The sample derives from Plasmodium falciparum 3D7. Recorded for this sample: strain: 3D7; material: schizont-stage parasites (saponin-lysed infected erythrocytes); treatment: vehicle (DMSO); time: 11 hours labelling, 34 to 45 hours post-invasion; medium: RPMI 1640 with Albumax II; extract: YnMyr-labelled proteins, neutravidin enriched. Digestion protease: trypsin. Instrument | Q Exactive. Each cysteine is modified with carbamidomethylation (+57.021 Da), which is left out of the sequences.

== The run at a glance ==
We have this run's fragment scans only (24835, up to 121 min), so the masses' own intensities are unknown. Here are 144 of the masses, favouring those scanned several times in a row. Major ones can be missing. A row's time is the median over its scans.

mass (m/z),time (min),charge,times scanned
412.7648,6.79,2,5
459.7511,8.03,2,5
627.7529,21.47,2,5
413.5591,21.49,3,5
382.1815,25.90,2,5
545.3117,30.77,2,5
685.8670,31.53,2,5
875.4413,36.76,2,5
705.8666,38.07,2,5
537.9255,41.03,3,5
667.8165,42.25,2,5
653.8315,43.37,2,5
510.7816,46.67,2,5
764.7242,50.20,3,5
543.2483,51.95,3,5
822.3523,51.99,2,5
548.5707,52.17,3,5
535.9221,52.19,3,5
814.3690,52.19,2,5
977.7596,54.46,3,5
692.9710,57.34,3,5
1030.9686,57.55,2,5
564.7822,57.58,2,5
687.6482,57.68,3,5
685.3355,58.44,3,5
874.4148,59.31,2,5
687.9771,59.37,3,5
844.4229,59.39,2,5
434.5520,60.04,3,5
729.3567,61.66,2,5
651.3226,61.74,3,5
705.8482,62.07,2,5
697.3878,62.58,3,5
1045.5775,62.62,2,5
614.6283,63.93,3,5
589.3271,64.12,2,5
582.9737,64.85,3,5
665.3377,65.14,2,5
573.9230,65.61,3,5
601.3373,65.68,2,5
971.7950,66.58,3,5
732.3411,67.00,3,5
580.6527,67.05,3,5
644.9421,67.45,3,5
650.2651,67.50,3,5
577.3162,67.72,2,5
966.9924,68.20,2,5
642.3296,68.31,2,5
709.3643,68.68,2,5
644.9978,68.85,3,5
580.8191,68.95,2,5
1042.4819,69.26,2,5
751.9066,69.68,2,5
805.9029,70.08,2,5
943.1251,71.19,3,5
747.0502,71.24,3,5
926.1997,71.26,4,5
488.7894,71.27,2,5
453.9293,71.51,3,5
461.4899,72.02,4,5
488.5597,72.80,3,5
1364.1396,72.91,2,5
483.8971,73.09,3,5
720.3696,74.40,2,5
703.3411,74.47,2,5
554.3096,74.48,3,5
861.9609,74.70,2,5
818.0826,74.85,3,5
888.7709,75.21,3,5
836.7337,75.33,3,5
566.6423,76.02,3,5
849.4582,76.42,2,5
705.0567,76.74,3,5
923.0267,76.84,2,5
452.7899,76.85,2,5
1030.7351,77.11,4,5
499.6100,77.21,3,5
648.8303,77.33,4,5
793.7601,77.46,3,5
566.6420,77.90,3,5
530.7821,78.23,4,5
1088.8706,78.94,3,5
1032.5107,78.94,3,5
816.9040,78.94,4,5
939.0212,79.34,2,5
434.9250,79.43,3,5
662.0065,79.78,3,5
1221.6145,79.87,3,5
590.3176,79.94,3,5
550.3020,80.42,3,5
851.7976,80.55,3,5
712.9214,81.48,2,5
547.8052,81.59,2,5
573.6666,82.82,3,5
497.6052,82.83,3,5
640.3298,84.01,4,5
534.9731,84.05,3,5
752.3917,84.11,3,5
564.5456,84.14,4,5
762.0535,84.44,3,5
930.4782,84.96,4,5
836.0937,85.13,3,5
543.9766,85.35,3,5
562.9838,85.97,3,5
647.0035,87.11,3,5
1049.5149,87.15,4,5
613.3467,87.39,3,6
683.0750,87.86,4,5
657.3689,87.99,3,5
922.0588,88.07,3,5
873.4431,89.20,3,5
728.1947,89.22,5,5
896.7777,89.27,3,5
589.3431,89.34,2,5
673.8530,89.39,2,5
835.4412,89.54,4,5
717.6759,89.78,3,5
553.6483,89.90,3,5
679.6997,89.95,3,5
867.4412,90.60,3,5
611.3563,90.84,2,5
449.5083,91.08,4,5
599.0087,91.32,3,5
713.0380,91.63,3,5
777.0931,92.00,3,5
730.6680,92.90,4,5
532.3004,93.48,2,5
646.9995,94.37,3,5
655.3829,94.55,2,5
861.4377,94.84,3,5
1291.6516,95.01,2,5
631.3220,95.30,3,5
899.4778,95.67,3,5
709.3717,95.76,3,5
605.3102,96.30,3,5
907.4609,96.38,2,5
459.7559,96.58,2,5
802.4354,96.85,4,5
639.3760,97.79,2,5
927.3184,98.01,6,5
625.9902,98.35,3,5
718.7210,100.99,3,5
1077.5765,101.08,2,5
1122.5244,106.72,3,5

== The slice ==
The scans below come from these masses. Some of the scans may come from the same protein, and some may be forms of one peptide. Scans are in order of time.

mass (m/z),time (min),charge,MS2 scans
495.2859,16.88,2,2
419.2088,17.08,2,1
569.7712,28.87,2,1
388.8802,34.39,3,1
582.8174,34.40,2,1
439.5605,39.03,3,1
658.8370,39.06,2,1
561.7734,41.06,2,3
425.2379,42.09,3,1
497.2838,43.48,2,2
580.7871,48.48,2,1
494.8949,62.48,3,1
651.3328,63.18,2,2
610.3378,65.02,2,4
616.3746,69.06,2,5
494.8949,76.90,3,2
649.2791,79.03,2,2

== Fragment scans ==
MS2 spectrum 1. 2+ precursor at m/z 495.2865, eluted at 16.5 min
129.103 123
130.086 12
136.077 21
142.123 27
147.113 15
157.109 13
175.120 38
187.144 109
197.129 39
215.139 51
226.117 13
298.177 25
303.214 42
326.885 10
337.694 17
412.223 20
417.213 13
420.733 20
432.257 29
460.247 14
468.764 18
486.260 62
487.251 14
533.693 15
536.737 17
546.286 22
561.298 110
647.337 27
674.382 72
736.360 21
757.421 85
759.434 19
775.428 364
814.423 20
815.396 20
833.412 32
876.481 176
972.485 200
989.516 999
Rank 1: LTTLEERK
Chance of being right: 99%
Protein: Calcium-dependent protein kinase 1 (CDPK1, P62344)
Marked peaks:
| m/z | ion |
|---|---|
| 775.428 | y6 |
| 876.481 | y7 |
| 129.103 | y1-18 |
| 561.298 | y4 |
| 187.144 | a2 |
| 757.421 | y6-18 |
| 674.382 | y5 |
| 215.139 | b2 |
| 303.214 | y2 |
| 197.129 | b2-18 |
| 432.257 | y3 |
| 298.177 | b3-18 |
| 337.694 | y5(2+) |
| 147.113 | y1 |
| 130.086 | y1-17 |

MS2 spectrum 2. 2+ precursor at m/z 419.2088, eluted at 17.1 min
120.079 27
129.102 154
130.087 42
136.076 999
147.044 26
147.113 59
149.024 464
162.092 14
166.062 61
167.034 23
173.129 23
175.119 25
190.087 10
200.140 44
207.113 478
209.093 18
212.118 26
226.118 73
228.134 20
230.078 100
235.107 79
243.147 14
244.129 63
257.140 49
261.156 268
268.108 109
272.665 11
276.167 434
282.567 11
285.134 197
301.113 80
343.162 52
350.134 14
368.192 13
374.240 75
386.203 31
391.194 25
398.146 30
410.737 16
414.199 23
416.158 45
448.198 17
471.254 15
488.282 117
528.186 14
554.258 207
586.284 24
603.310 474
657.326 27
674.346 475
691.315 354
Rank 1: YAN(deam)NINK
Chance of being right: 99%
Protein: Calcium-dependent protein kinase 1 (CDPK1, P62344)
Marked peaks:
| m/z | ion |
|---|---|
| 136.076 | Imm-Y |
| 207.113 | a2 |
| 674.346 | y6 |
| 603.310 | y5 |
| 261.156 | y2 |
| 129.102 | y1-18 |
| 488.282 | y4 |
| 230.078 | int(N(deam)N) |
| 301.113 | int(AN(deam)N) |
| 235.107 | b2 |
| 374.240 | y3 |
| 244.129 | y2-17 |
| 147.113 | y1 |
| 343.162 | int(N(deam)NI) |
| 200.140 | int(NI-28) |
| 130.087 | y1-17 |
| 657.326 | y6-17 |
| 586.284 | y5-17 |
| 414.199 | int(AN(deam)NI) |
| 228.134 | int(NI) |
| 471.254 | y4-17 |
| 243.147 | y2-18 |
| 350.134 | b3 |

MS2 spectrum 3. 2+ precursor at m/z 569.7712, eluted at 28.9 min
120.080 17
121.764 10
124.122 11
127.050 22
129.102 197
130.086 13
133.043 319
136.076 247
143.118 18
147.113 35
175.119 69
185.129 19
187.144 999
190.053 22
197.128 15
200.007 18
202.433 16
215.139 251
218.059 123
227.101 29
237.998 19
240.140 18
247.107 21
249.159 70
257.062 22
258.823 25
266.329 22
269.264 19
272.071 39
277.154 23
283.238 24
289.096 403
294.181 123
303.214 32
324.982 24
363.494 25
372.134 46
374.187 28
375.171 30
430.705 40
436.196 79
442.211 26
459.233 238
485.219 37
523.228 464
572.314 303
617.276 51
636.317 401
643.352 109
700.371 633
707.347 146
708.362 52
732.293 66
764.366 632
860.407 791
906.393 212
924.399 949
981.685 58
Rank 1: TLCGALSNM(ox)R
Chance of being right: 99%
Protein: Calcium-dependent protein kinase 1 (CDPK1, P62344)
Marked peaks:
| m/z | ion |
|---|---|
| 187.144 | a2 |
| 924.399 | y8 |
| 860.407 | y8-64 |
| 700.371 | y7-64 |
| 764.366 | y7 |
| 523.228 | y4 |
| 289.096 | int(CGA) |
| 636.317 | y5 |
| 133.043 | Imm-C(cam) |
| 572.314 | y5-64 |
| 215.139 | b2 |
| 459.233 | y4-64 |
| 906.393 | y8-18 |
| 707.347 | y6 |
| 218.059 | int(CG) |
| 643.352 | y6-64 |
| 436.196 | y3 |
| 175.119 | y1 |
| 485.219 | b5-18 |
| 375.171 | b3 |
| 185.129 | int(AL) |
| 197.128 | b2-18 |

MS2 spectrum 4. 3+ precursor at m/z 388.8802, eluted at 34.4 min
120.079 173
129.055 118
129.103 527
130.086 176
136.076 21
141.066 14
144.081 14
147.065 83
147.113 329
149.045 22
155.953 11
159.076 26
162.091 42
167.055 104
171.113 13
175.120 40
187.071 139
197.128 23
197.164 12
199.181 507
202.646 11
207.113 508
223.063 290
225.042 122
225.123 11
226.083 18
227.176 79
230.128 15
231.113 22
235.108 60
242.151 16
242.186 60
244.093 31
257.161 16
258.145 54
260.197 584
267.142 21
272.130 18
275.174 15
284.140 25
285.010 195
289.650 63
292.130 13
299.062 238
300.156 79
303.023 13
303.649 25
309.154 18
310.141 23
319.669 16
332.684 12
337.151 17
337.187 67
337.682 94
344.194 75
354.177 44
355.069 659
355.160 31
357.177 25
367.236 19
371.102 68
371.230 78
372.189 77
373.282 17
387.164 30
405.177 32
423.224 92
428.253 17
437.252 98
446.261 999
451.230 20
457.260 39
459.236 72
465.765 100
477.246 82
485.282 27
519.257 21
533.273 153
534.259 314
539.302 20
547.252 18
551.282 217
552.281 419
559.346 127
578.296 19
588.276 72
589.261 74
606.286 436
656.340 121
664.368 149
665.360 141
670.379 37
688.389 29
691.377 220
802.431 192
Rank 1: SFKNELGELK
Chance of being right: 99%
Protein: Calcium-dependent protein kinase 1 (CDPK1, P62344)
Marked peaks:
| m/z | ion |
|---|---|
| 446.261 | y4 |
| 260.197 | y2 |
| 129.103 | y1-18 |
| 207.113 | a2 |
| 606.286 | b5 |
| 147.113 | y1 |
| 802.431 | y7 |
| 130.086 | y1-17 |
| 120.079 | Imm-F |
| 559.346 | y5 |
| 465.765 | y8(2+) |
| 477.246 | b4 |
| 300.156 | int(ELG) |
| 371.230 | y3-18 |
| 372.189 | int(KNE) |
| 589.261 | b5-17 |
| 459.236 | b4-18 |
| 588.276 | b5-18 |
| 235.108 | b2 |
| 242.186 | y2-18 |
| 354.177 | int(KNE-18) |
| 670.379 | y6-18 |
| 688.389 | y6 |
| 357.177 | int(NEL) |
| 303.649 | b5(2+) |
| 519.257 | int(FKNE) |
| 539.302 | y9(2+) |
| 578.296 | a5 |
| 428.253 | y4-18 |

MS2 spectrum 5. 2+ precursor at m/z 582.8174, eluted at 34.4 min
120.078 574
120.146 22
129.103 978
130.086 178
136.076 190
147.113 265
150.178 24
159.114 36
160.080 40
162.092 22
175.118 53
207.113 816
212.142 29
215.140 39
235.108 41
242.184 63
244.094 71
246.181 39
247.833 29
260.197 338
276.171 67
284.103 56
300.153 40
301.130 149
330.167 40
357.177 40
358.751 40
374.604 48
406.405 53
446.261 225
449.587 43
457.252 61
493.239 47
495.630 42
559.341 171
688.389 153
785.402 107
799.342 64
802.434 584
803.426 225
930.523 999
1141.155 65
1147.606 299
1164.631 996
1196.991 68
The same neutral mass as scan 4, in a different charge state and at about the same time. The peaks in common include scan 4's b2, y1, y2, y4, y5, y6 and y7.
Rank 1: SFKNELGELK
Chance of being right: 99%
Protein: Calcium-dependent protein kinase 1 (CDPK1, P62344)
Marked peaks:
| m/z | ion |
|---|---|
| 930.523 | y8 |
| 1164.631 | precursor |
| 129.103 | y1-18 |
| 207.113 | a2 |
| 802.434 | y7 |
| 260.197 | y2 |
| 147.113 | y1 |
| 446.261 | y4 |
| 130.086 | y1-17 |
| 559.341 | y5 |
| 688.389 | y6 |
| 785.402 | y7-17 |
| 244.094 | int(NE) |
| 276.171 | int(FK) |
| 242.184 | y2-18 |
| 457.252 | y8-17(2+) |
| 235.108 | b2 |
| 300.153 | int(ELG) |
| 357.177 | int(NEL) |

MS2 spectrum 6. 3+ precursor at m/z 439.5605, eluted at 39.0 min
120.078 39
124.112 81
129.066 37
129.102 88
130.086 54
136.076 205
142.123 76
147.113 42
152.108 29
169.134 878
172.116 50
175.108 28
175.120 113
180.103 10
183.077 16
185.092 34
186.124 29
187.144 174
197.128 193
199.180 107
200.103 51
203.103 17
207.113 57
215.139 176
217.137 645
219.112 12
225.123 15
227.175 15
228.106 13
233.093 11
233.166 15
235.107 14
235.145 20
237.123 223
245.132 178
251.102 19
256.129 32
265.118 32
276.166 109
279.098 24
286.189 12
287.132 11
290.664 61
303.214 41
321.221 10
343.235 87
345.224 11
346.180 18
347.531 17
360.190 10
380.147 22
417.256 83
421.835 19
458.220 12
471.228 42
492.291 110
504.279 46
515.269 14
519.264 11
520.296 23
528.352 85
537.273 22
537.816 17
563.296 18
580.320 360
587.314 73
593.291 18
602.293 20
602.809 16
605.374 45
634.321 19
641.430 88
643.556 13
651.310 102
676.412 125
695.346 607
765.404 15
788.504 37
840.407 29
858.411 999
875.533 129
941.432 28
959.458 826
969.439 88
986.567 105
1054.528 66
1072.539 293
Rank 1: LMLTYDYNKR
Chance of being right: 99%
Protein: Calcium-dependent protein kinase 1 (CDPK1, P62344)
Marked peaks:
| m/z | ion |
|---|---|
| 858.411 | y6 |
| 959.458 | y7 |
| 217.137 | a2 |
| 695.346 | y5 |
| 580.320 | y4 |
| 1072.539 | y8 |
| 237.123 | int(TY-28) |
| 136.076 | Imm-Y |
| 197.128 | int(LT-18) |
| 245.132 | b2 |
| 215.139 | int(LT) |
| 187.144 | int(LT-28) |
| 175.120 | y1 |
| 417.256 | y3 |
| 1054.528 | y8-18 |
| 290.664 | y4(2+) |
| 471.228 | y7-18(2+) |
| 303.214 | y2 |
| 265.118 | int(TY) |
| 840.407 | y6-18 |
| 279.098 | int(YD) |
| 380.147 | int(TYD) |
| 602.293 | y9(2+) |
| 251.102 | int(YD-28) |
| 346.180 | int(MLT) |
| 593.291 | y9-18(2+) |
| 563.296 | y4-17 |
| 286.189 | y2-17 |
Probably mixed in: EIAQSFLGKPVK, 3+, precursor 439.59. Ions: y1 147.113, y3 343.235, y5 528.352, y7 788.504, y8 875.533

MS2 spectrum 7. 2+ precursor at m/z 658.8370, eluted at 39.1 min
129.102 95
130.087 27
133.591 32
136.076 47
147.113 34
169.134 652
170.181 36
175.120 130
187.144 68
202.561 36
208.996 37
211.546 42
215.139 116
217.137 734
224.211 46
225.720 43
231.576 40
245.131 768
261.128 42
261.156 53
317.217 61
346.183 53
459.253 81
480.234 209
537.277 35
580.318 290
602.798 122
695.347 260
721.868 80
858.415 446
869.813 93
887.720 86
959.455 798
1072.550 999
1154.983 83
The same neutral mass as scan 6, at another charge and at about the same time. The peaks in common include scan 6's b2, y1, y4, y5, y6, y7 and y8.
Rank 1: LMLTYDYNKR
Chance of being right: 99%
Protein: Calcium-dependent protein kinase 1 (CDPK1, P62344)
Marked peaks:
| m/z | ion |
|---|---|
| 1072.550 | y8 |
| 959.455 | y7 |
| 245.131 | b2 |
| 217.137 | a2 |
| 858.415 | y6 |
| 580.318 | y4 |
| 695.347 | y5 |
| 480.234 | y7(2+) |
| 175.120 | y1 |
| 215.139 | int(LT) |
| 187.144 | int(LT-28) |
| 136.076 | Imm-Y |

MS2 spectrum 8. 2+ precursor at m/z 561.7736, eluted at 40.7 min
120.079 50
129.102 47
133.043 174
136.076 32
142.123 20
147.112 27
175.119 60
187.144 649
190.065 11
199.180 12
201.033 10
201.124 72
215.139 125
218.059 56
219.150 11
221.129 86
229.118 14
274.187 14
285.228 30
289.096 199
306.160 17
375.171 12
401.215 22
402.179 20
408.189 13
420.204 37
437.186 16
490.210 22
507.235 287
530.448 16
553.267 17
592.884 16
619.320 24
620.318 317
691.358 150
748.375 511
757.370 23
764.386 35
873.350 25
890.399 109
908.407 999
Relative to scan 3, the neutral mass is about 16.00 Da lighter. The peaks in common include that scan's b2, b3 and y1. Moved by the same mass: scan 3's y3 to 420.204, y4 to 507.235, y5 to 620.318, y6 to 691.358, y7 to 748.375.
Rank 1: TLCGALSNMR
Chance of being right: 99%
Protein: Calcium-dependent protein kinase 1 (CDPK1, P62344)
Marked peaks:
| m/z | ion |
|---|---|
| 908.407 | y8 |
| 187.144 | a2 |
| 748.375 | y7 |
| 620.318 | y5 |
| 507.235 | y4 |
| 289.096 | int(CGA) |
| 133.043 | Imm-C(cam) |
| 691.358 | y6 |
| 215.139 | b2 |
| 890.399 | y8-18 |
| 201.124 | int(LS) |
| 175.119 | y1 |
| 218.059 | int(CG) |
| 420.204 | y3 |
| 490.210 | y4-17 |
| 402.179 | int(LCGA) |
| 553.267 | precursor-17(2+) |
| 306.160 | y2 |
| 375.171 | b3 |
| 190.065 | int(CG-28) |

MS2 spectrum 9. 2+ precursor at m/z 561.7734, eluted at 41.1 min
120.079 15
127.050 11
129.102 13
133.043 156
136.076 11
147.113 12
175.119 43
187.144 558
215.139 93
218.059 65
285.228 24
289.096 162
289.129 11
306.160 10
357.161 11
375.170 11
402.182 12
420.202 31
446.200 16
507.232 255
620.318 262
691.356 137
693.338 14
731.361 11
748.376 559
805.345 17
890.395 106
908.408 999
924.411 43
Same precursor as scan 8 and at about the same time. Shared peaks include that scan's y1, y2, y3, y4, y5, y6, y7 and y8.
Rank 1: TLCGALSNMR
Chance of being right: 99%
Protein: Calcium-dependent protein kinase 1 (CDPK1, P62344)
Marked peaks:
| m/z | ion |
|---|---|
| 908.408 | y8 |
| 748.376 | y7 |
| 187.144 | a2 |
| 620.318 | y5 |
| 507.232 | y4 |
| 289.096 | int(CGA) |
| 133.043 | Imm-C(cam) |
| 691.356 | y6 |
| 890.395 | y8-18 |
| 215.139 | b2 |
| 218.059 | int(CG) |
| 175.119 | y1 |
| 420.202 | y3 |
| 402.182 | int(LCGA) |
| 375.170 | b3 |
| 357.161 | b3-18 |
| 306.160 | y2 |

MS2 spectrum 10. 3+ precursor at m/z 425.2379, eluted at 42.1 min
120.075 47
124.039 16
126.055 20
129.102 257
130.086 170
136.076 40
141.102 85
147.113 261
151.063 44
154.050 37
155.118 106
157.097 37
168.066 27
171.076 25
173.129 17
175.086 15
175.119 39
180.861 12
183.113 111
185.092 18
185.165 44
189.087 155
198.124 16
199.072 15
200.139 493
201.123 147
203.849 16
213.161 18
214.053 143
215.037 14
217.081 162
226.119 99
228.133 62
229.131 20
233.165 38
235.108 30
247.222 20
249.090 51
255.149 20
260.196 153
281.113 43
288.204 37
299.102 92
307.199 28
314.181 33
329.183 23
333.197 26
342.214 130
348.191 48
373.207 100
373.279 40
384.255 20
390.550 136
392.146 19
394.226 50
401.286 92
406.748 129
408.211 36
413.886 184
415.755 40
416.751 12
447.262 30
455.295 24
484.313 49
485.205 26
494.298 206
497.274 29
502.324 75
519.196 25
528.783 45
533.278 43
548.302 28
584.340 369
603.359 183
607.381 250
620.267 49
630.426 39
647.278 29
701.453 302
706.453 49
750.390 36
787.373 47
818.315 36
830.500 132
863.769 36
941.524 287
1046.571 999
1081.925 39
Rank 1: NISEEAKELIK
Chance of being right: 99%
Protein: Calcium-dependent protein kinase 1 (CDPK1, P62344)
Marked peaks:
| m/z | ion |
|---|---|
| 1046.571 | y9 |
| 200.139 | a2 |
| 701.453 | y6 |
| 941.524 | y8-18 |
| 147.113 | y1 |
| 129.102 | y1-18 |
| 130.086 | y1-17 |
| 217.081 | int(SE) |
| 189.087 | int(SE-28) |
| 260.196 | y2 |
| 201.123 | int(IS) |
| 830.500 | y7 |
| 406.748 | y7-18(2+) |
| 183.113 | int(IS-18) |
| 502.324 | y4 |
| 228.133 | b2 |
| 484.313 | y4-18 |
| 415.755 | y7(2+) |
| 373.279 | y3 |
| 630.426 | y5 |
| 307.199 | y5-17(2+) |
| 329.183 | int(EAK) |
| 173.129 | int(IS-28) |
| 199.072 | int(SE-18) |

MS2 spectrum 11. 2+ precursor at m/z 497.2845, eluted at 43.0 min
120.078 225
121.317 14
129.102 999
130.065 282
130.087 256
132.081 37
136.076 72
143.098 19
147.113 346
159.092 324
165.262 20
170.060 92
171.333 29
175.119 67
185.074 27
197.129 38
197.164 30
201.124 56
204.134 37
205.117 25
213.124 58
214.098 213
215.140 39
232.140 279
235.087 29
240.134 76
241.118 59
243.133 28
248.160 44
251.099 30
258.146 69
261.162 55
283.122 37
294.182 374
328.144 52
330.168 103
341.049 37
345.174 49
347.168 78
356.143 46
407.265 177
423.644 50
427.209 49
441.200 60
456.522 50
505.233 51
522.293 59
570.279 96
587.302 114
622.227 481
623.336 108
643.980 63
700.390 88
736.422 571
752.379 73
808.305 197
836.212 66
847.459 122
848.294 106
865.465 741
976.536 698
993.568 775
Rank 1: KELTDIFK
Chance of being right: 99%
Protein: Calcium-dependent protein kinase 1 (CDPK1, P62344)
Marked peaks:
| m/z | ion |
|---|---|
| 129.102 | y1-18 |
| 993.568 | precursor |
| 865.465 | y7 |
| 736.422 | y6 |
| 294.182 | y2 |
| 147.113 | y1 |
| 130.087 | y1-17 |
| 120.078 | Imm-F |
| 407.265 | y3 |
| 847.459 | b7 |
| 587.302 | b5 |
| 623.336 | y5 |
| 330.168 | int(LTD) |
| 570.279 | b5-17 |
| 700.390 | b6 |
| 240.134 | b2-18 |
| 258.146 | b2 |
| 241.118 | b2-17 |
| 522.293 | y4 |

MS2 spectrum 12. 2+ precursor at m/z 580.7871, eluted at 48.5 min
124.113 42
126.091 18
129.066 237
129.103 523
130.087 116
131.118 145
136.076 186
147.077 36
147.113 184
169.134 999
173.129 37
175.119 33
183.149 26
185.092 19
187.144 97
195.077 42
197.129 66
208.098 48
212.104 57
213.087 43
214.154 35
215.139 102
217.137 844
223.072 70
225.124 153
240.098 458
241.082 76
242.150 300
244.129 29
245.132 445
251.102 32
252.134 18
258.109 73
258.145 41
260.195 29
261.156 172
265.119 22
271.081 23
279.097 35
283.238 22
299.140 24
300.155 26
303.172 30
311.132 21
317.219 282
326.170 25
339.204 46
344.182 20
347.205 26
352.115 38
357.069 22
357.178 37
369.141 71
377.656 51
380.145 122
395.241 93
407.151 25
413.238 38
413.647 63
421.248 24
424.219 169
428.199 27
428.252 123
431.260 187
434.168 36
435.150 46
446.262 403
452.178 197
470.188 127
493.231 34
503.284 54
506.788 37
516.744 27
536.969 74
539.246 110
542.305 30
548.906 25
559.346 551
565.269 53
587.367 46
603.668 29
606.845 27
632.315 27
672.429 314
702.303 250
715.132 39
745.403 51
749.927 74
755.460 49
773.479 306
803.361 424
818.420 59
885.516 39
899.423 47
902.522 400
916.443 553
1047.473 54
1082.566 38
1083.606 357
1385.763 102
Against scan 7, the neutral mass is about 156.10 Da lighter. Recurring here: that scan's b2. Shifted by that mass: scan 7's y4 to 424.219 (y3 here), y5 to 539.246 (y4 here), y6 to 702.303 (y5 here), y7 to 803.361 (y6 here), y8 to 916.443 (y7 here).
Rank 1: LMLTYDYNK
Chance of being right: 99%
Protein: Calcium-dependent protein kinase 1 (CDPK1, P62344)
Marked peaks:
| m/z | ion |
|---|---|
| 217.137 | a2 |
| 916.443 | y7 |
| 129.103 | y1-18 |
| 245.132 | b2 |
| 803.361 | y6 |
| 702.303 | y5 |
| 136.076 | Imm-Y |
| 147.113 | y1 |
| 261.156 | y2 |
| 424.219 | y3 |
| 380.145 | int(TYD) |
| 130.087 | y1-17 |
| 539.246 | y4 |
| 1047.473 | y8 |
| 493.231 | int(LTYD) |
| 244.129 | y2-17 |
Probably mixed in: EQETLIEGLK, 2+, precursor 580.31. Ions: b2 258.109, y2 260.195, y3 317.219, y4 446.262, y5 559.346, y6 672.429, y7 773.479, y8 902.522

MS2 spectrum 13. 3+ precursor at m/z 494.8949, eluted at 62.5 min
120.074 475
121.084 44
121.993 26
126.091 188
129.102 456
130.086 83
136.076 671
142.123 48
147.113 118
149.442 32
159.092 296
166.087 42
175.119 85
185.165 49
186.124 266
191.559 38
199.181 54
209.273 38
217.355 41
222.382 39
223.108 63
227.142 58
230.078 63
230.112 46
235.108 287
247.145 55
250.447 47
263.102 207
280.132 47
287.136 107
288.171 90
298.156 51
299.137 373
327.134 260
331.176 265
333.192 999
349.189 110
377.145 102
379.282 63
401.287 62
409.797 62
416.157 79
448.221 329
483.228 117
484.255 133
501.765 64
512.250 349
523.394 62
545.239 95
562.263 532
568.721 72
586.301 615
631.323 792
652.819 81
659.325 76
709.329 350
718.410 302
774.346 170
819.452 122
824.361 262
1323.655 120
Rank 1: GKYYFDFNDWK
Chance of being right: 99%
Protein: Calcium-dependent protein kinase 1 (CDPK1, P62344)
Marked peaks:
| m/z | ion |
|---|---|
| 333.192 | y2 |
| 631.323 | a5 |
| 136.076 | Imm-Y |
| 562.263 | y4 |
| 129.102 | y1-18 |
| 299.137 | int(YY-28) |
| 709.329 | y5 |
| 512.250 | b4 |
| 448.221 | y3 |
| 159.092 | Imm-W |
| 235.108 | int(FD-28) |
| 186.124 | b2 |
| 331.176 | b3-18 |
| 824.361 | y6 |
| 327.134 | int(YY) |
| 263.102 | int(FD) |
| 774.346 | b6 |
| 484.255 | a4 |
| 147.113 | y1 |
| 349.189 | b3 |
| 377.145 | int(DFN) |
| 545.239 | y4-17 |
| 130.086 | y1-17 |
| 416.157 | int(NDW) |
| 659.325 | b5 |
| 230.078 | int(ND) |

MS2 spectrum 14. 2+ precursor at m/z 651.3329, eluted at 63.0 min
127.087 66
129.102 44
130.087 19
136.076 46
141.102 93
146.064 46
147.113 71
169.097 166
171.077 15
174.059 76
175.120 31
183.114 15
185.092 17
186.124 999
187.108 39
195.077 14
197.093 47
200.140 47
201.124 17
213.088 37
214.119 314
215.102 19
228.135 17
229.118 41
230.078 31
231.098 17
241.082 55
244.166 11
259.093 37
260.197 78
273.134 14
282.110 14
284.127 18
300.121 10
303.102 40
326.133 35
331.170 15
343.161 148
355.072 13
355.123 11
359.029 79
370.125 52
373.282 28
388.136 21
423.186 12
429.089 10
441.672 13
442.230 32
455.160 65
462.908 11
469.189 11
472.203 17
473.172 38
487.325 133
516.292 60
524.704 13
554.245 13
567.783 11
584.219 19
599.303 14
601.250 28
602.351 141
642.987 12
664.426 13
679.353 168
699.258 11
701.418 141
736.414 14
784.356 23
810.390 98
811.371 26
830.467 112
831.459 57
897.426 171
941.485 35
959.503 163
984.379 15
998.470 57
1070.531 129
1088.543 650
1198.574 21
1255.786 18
Rank 1: NVEEEVDNILK
Chance of being right: 99%
Protein: Calcium-dependent protein kinase 1 (CDPK1, P62344)
Marked peaks:
| m/z | ion |
|---|---|
| 186.124 | a2 |
| 1088.543 | y9 |
| 214.119 | b2 |
| 959.503 | y8 |
| 343.161 | b3 |
| 602.351 | y5 |
| 701.418 | y6 |
| 487.325 | y4 |
| 1070.531 | y9-18 |
| 830.467 | y7 |
| 260.197 | y2 |
| 147.113 | y1 |
| 241.082 | int(EE-18) |
| 370.125 | int(EEE-18) |
| 197.093 | b2-17 |
| 200.140 | int(NI-28) |
| 129.102 | y1-18 |
| 229.118 | int(VE) |
| 187.108 | int(VD-28) |
| 259.093 | int(EE) |
| 941.485 | y8-18 |
| 326.133 | b3-17 |
| 442.230 | int(VDNI) |
| 230.078 | int(DN) |
| 601.250 | b5 |
| 373.282 | y3 |
| 388.136 | int(EEE) |
| 215.102 | int(VD) |
| 130.087 | y1-17 |
| 584.219 | b5-17 |
| 228.135 | int(NI) |
| 472.203 | b4 |
| 231.098 | int(EE-28) |
| 201.124 | int(VE-28) |

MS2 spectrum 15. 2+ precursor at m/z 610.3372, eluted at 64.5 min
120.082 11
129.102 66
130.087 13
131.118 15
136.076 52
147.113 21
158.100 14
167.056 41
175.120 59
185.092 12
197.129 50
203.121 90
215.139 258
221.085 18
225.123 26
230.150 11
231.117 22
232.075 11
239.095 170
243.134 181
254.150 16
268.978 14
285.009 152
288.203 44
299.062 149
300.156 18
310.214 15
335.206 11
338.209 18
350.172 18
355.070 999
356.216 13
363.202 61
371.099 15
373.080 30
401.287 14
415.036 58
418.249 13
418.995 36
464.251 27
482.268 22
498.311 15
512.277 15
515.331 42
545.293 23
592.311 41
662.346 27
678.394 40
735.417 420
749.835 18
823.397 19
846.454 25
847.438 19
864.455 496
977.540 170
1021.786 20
Rank 1: ELIEGYNILR
Chance of being right: 99%
Protein: Calcium-dependent protein kinase 1 (CDPK1, P62344)
Marked peaks:
| m/z | ion |
|---|---|
| 864.455 | y7 |
| 735.417 | y6 |
| 215.139 | a2 |
| 243.134 | b2 |
| 977.540 | y8 |
| 175.120 | y1 |
| 136.076 | Imm-Y |
| 288.203 | y2 |
| 515.331 | y4 |
| 678.394 | y5 |
| 225.123 | b2-18 |
| 846.454 | y7-18 |
| 847.438 | y7-17 |
| 300.156 | int(IEG) |
| 338.209 | b3-18 |
| 498.311 | y4-17 |
| 401.287 | y3 |
| 356.216 | b3 |

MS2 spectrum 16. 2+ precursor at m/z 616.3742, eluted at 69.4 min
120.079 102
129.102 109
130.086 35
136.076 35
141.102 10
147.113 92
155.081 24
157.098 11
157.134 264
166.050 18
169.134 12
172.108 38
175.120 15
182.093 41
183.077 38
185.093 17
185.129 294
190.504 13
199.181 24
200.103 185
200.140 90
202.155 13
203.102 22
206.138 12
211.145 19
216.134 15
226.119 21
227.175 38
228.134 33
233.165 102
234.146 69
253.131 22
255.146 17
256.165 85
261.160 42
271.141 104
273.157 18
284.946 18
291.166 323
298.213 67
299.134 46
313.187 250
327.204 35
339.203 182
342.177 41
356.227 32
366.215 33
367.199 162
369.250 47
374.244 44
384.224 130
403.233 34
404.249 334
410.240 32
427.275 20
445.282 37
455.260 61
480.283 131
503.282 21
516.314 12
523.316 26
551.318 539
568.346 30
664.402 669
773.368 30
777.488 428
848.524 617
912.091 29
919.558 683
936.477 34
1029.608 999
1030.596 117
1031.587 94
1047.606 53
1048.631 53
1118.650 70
Rank 1: LAQAAILFIGSK
Chance of being right: 99%
Protein: Calcium-dependent protein kinase 1 (CDPK1, P62344)
Marked peaks:
| m/z | ion |
|---|---|
| 1029.608 | y10-18 |
| 919.558 | y9 |
| 664.402 | y6 |
| 848.524 | y8 |
| 551.318 | y5 |
| 777.488 | y7 |
| 404.249 | y4 |
| 291.166 | y3 |
| 185.129 | b2 |
| 157.134 | a2 |
| 313.187 | b3 |
| 200.103 | int(AQ) |
| 367.199 | b4-17 |
| 384.224 | b4 |
| 1030.596 | y10-17 |
| 129.102 | y1-18 |
| 271.141 | int(AQA) |
| 120.079 | Imm-F |
| 233.165 | int(LF-28) |
| 147.113 | y1 |
| 256.165 | int(AAI) |
| 1118.650 | y11 |
| 234.146 | y2 |
| 298.213 | int(AIL) |
| 455.260 | b5 |
| 369.250 | int(AAIL) |
| 374.244 | int(ILF) |
| 261.160 | int(LF) |
| 342.177 | int(AQAA) |
| 172.108 | int(AQ-28) |
| 227.175 | int(IL) |
| 445.282 | int(AILF) |
| 130.086 | y1-17 |
| 366.215 | b4-18 |
| 356.227 | a4 |
| 568.346 | b6 |
| 199.181 | int(IL-28) |
| 273.157 | y3-18 |
| 216.134 | y2-18 |

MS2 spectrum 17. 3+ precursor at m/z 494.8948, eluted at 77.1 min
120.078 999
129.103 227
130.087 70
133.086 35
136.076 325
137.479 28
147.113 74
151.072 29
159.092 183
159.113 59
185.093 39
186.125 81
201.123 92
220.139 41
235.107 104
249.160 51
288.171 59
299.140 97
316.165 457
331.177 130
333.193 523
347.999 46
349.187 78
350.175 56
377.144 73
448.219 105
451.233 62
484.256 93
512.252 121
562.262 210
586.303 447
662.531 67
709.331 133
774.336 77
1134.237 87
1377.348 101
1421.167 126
Same precursor as scan 13, but 15 min later. Recurring here: that scan's b2, b3, b4, y1, y2, y3, y4 and y5.
Rank 1: GKYYFDFNDWK
Chance of being right: 99%
Protein: Calcium-dependent protein kinase 1 (CDPK1, P62344)
Marked peaks:
| m/z | ion |
|---|---|
| 333.193 | y2 |
| 316.165 | y2-17 |
| 136.076 | Imm-Y |
| 129.103 | y1-18 |
| 562.262 | y4 |
| 159.092 | Imm-W |
| 709.331 | y5 |
| 331.177 | b3-18 |
| 512.252 | b4 |
| 448.219 | y3 |
| 484.256 | a4 |
| 186.125 | b2 |
| 349.187 | b3 |
| 147.113 | y1 |
| 377.144 | int(DFN) |
| 130.087 | y1-17 |

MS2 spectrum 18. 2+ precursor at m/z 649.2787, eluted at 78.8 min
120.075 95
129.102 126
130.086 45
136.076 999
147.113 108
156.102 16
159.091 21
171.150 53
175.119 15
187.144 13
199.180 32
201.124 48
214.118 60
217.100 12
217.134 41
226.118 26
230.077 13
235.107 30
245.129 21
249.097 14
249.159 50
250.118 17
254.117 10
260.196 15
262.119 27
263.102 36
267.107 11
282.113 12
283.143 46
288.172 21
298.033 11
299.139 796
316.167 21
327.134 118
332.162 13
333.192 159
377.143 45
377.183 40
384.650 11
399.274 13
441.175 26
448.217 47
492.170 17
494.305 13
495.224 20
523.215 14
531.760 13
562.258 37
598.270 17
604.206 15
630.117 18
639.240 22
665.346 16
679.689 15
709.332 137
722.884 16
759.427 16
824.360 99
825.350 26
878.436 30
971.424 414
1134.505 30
Relative to scan 17, the neutral mass is about 185.12 Da lighter. The peaks in common include that scan's y1, y2, y3, y4 and y5. Moved by the same mass: that scan's b4 to 327.134 (b2 here).
Rank 1: YYFDFNDWK
Chance of being right: 99%
Protein: Calcium-dependent protein kinase 1 (CDPK1, P62344)
Marked peaks:
| m/z | ion |
|---|---|
| 136.076 | Imm-Y |
| 299.139 | a2 |
| 971.424 | y7 |
| 333.192 | y2 |
| 709.332 | y5 |
| 129.102 | y1-18 |
| 327.134 | b2 |
| 147.113 | y1 |
| 824.360 | y6 |
| 448.217 | y3 |
| 130.086 | y1-17 |
| 377.143 | int(DFN) |
| 562.258 | y4 |
| 263.102 | int(FD) |
| 235.107 | int(FD-28) |
| 1134.505 | y8 |
| 262.119 | int(FN) |
| 316.167 | y2-17 |
| 159.091 | Imm-W |
| 492.170 | int(DFND) |
| 230.077 | int(ND) |

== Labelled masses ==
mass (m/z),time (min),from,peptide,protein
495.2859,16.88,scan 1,LTTLEERK,CDPK1
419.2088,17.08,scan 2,YAN(deam)NINK,CDPK1
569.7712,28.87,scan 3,TLCGALSNM(ox)R,CDPK1
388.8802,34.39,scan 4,SFKNELGELK,CDPK1
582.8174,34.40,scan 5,SFKNELGELK,CDPK1
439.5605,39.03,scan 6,LMLTYDYNKR,CDPK1
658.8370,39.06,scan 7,LMLTYDYNKR,CDPK1
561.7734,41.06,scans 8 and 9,TLCGALSNMR,CDPK1
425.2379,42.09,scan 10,NISEEAKELIK,CDPK1
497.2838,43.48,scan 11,KELTDIFK,CDPK1
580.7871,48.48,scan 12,LMLTYDYNK,CDPK1
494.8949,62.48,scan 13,GKYYFDFNDWK,CDPK1
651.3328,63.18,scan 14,NVEEEVDNILK,CDPK1
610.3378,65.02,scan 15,ELIEGYNILR,CDPK1
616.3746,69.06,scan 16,LAQAAILFIGSK,CDPK1
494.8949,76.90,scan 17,GKYYFDFNDWK,CDPK1
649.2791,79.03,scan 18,YYFDFNDWK,CDPK1

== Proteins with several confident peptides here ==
- Scans 1, 2, 3, 4, 5, 6, 7, 8, 9, 10, 11, 12, 13, 14, 15, 16, 17 and 18: 13 peptides of Calcium-dependent protein kinase 1 (CDPK1, P62344). These scans cover residues 282-313, 328-334, 339-348, 356-382 and 396-426 of its 524 residues.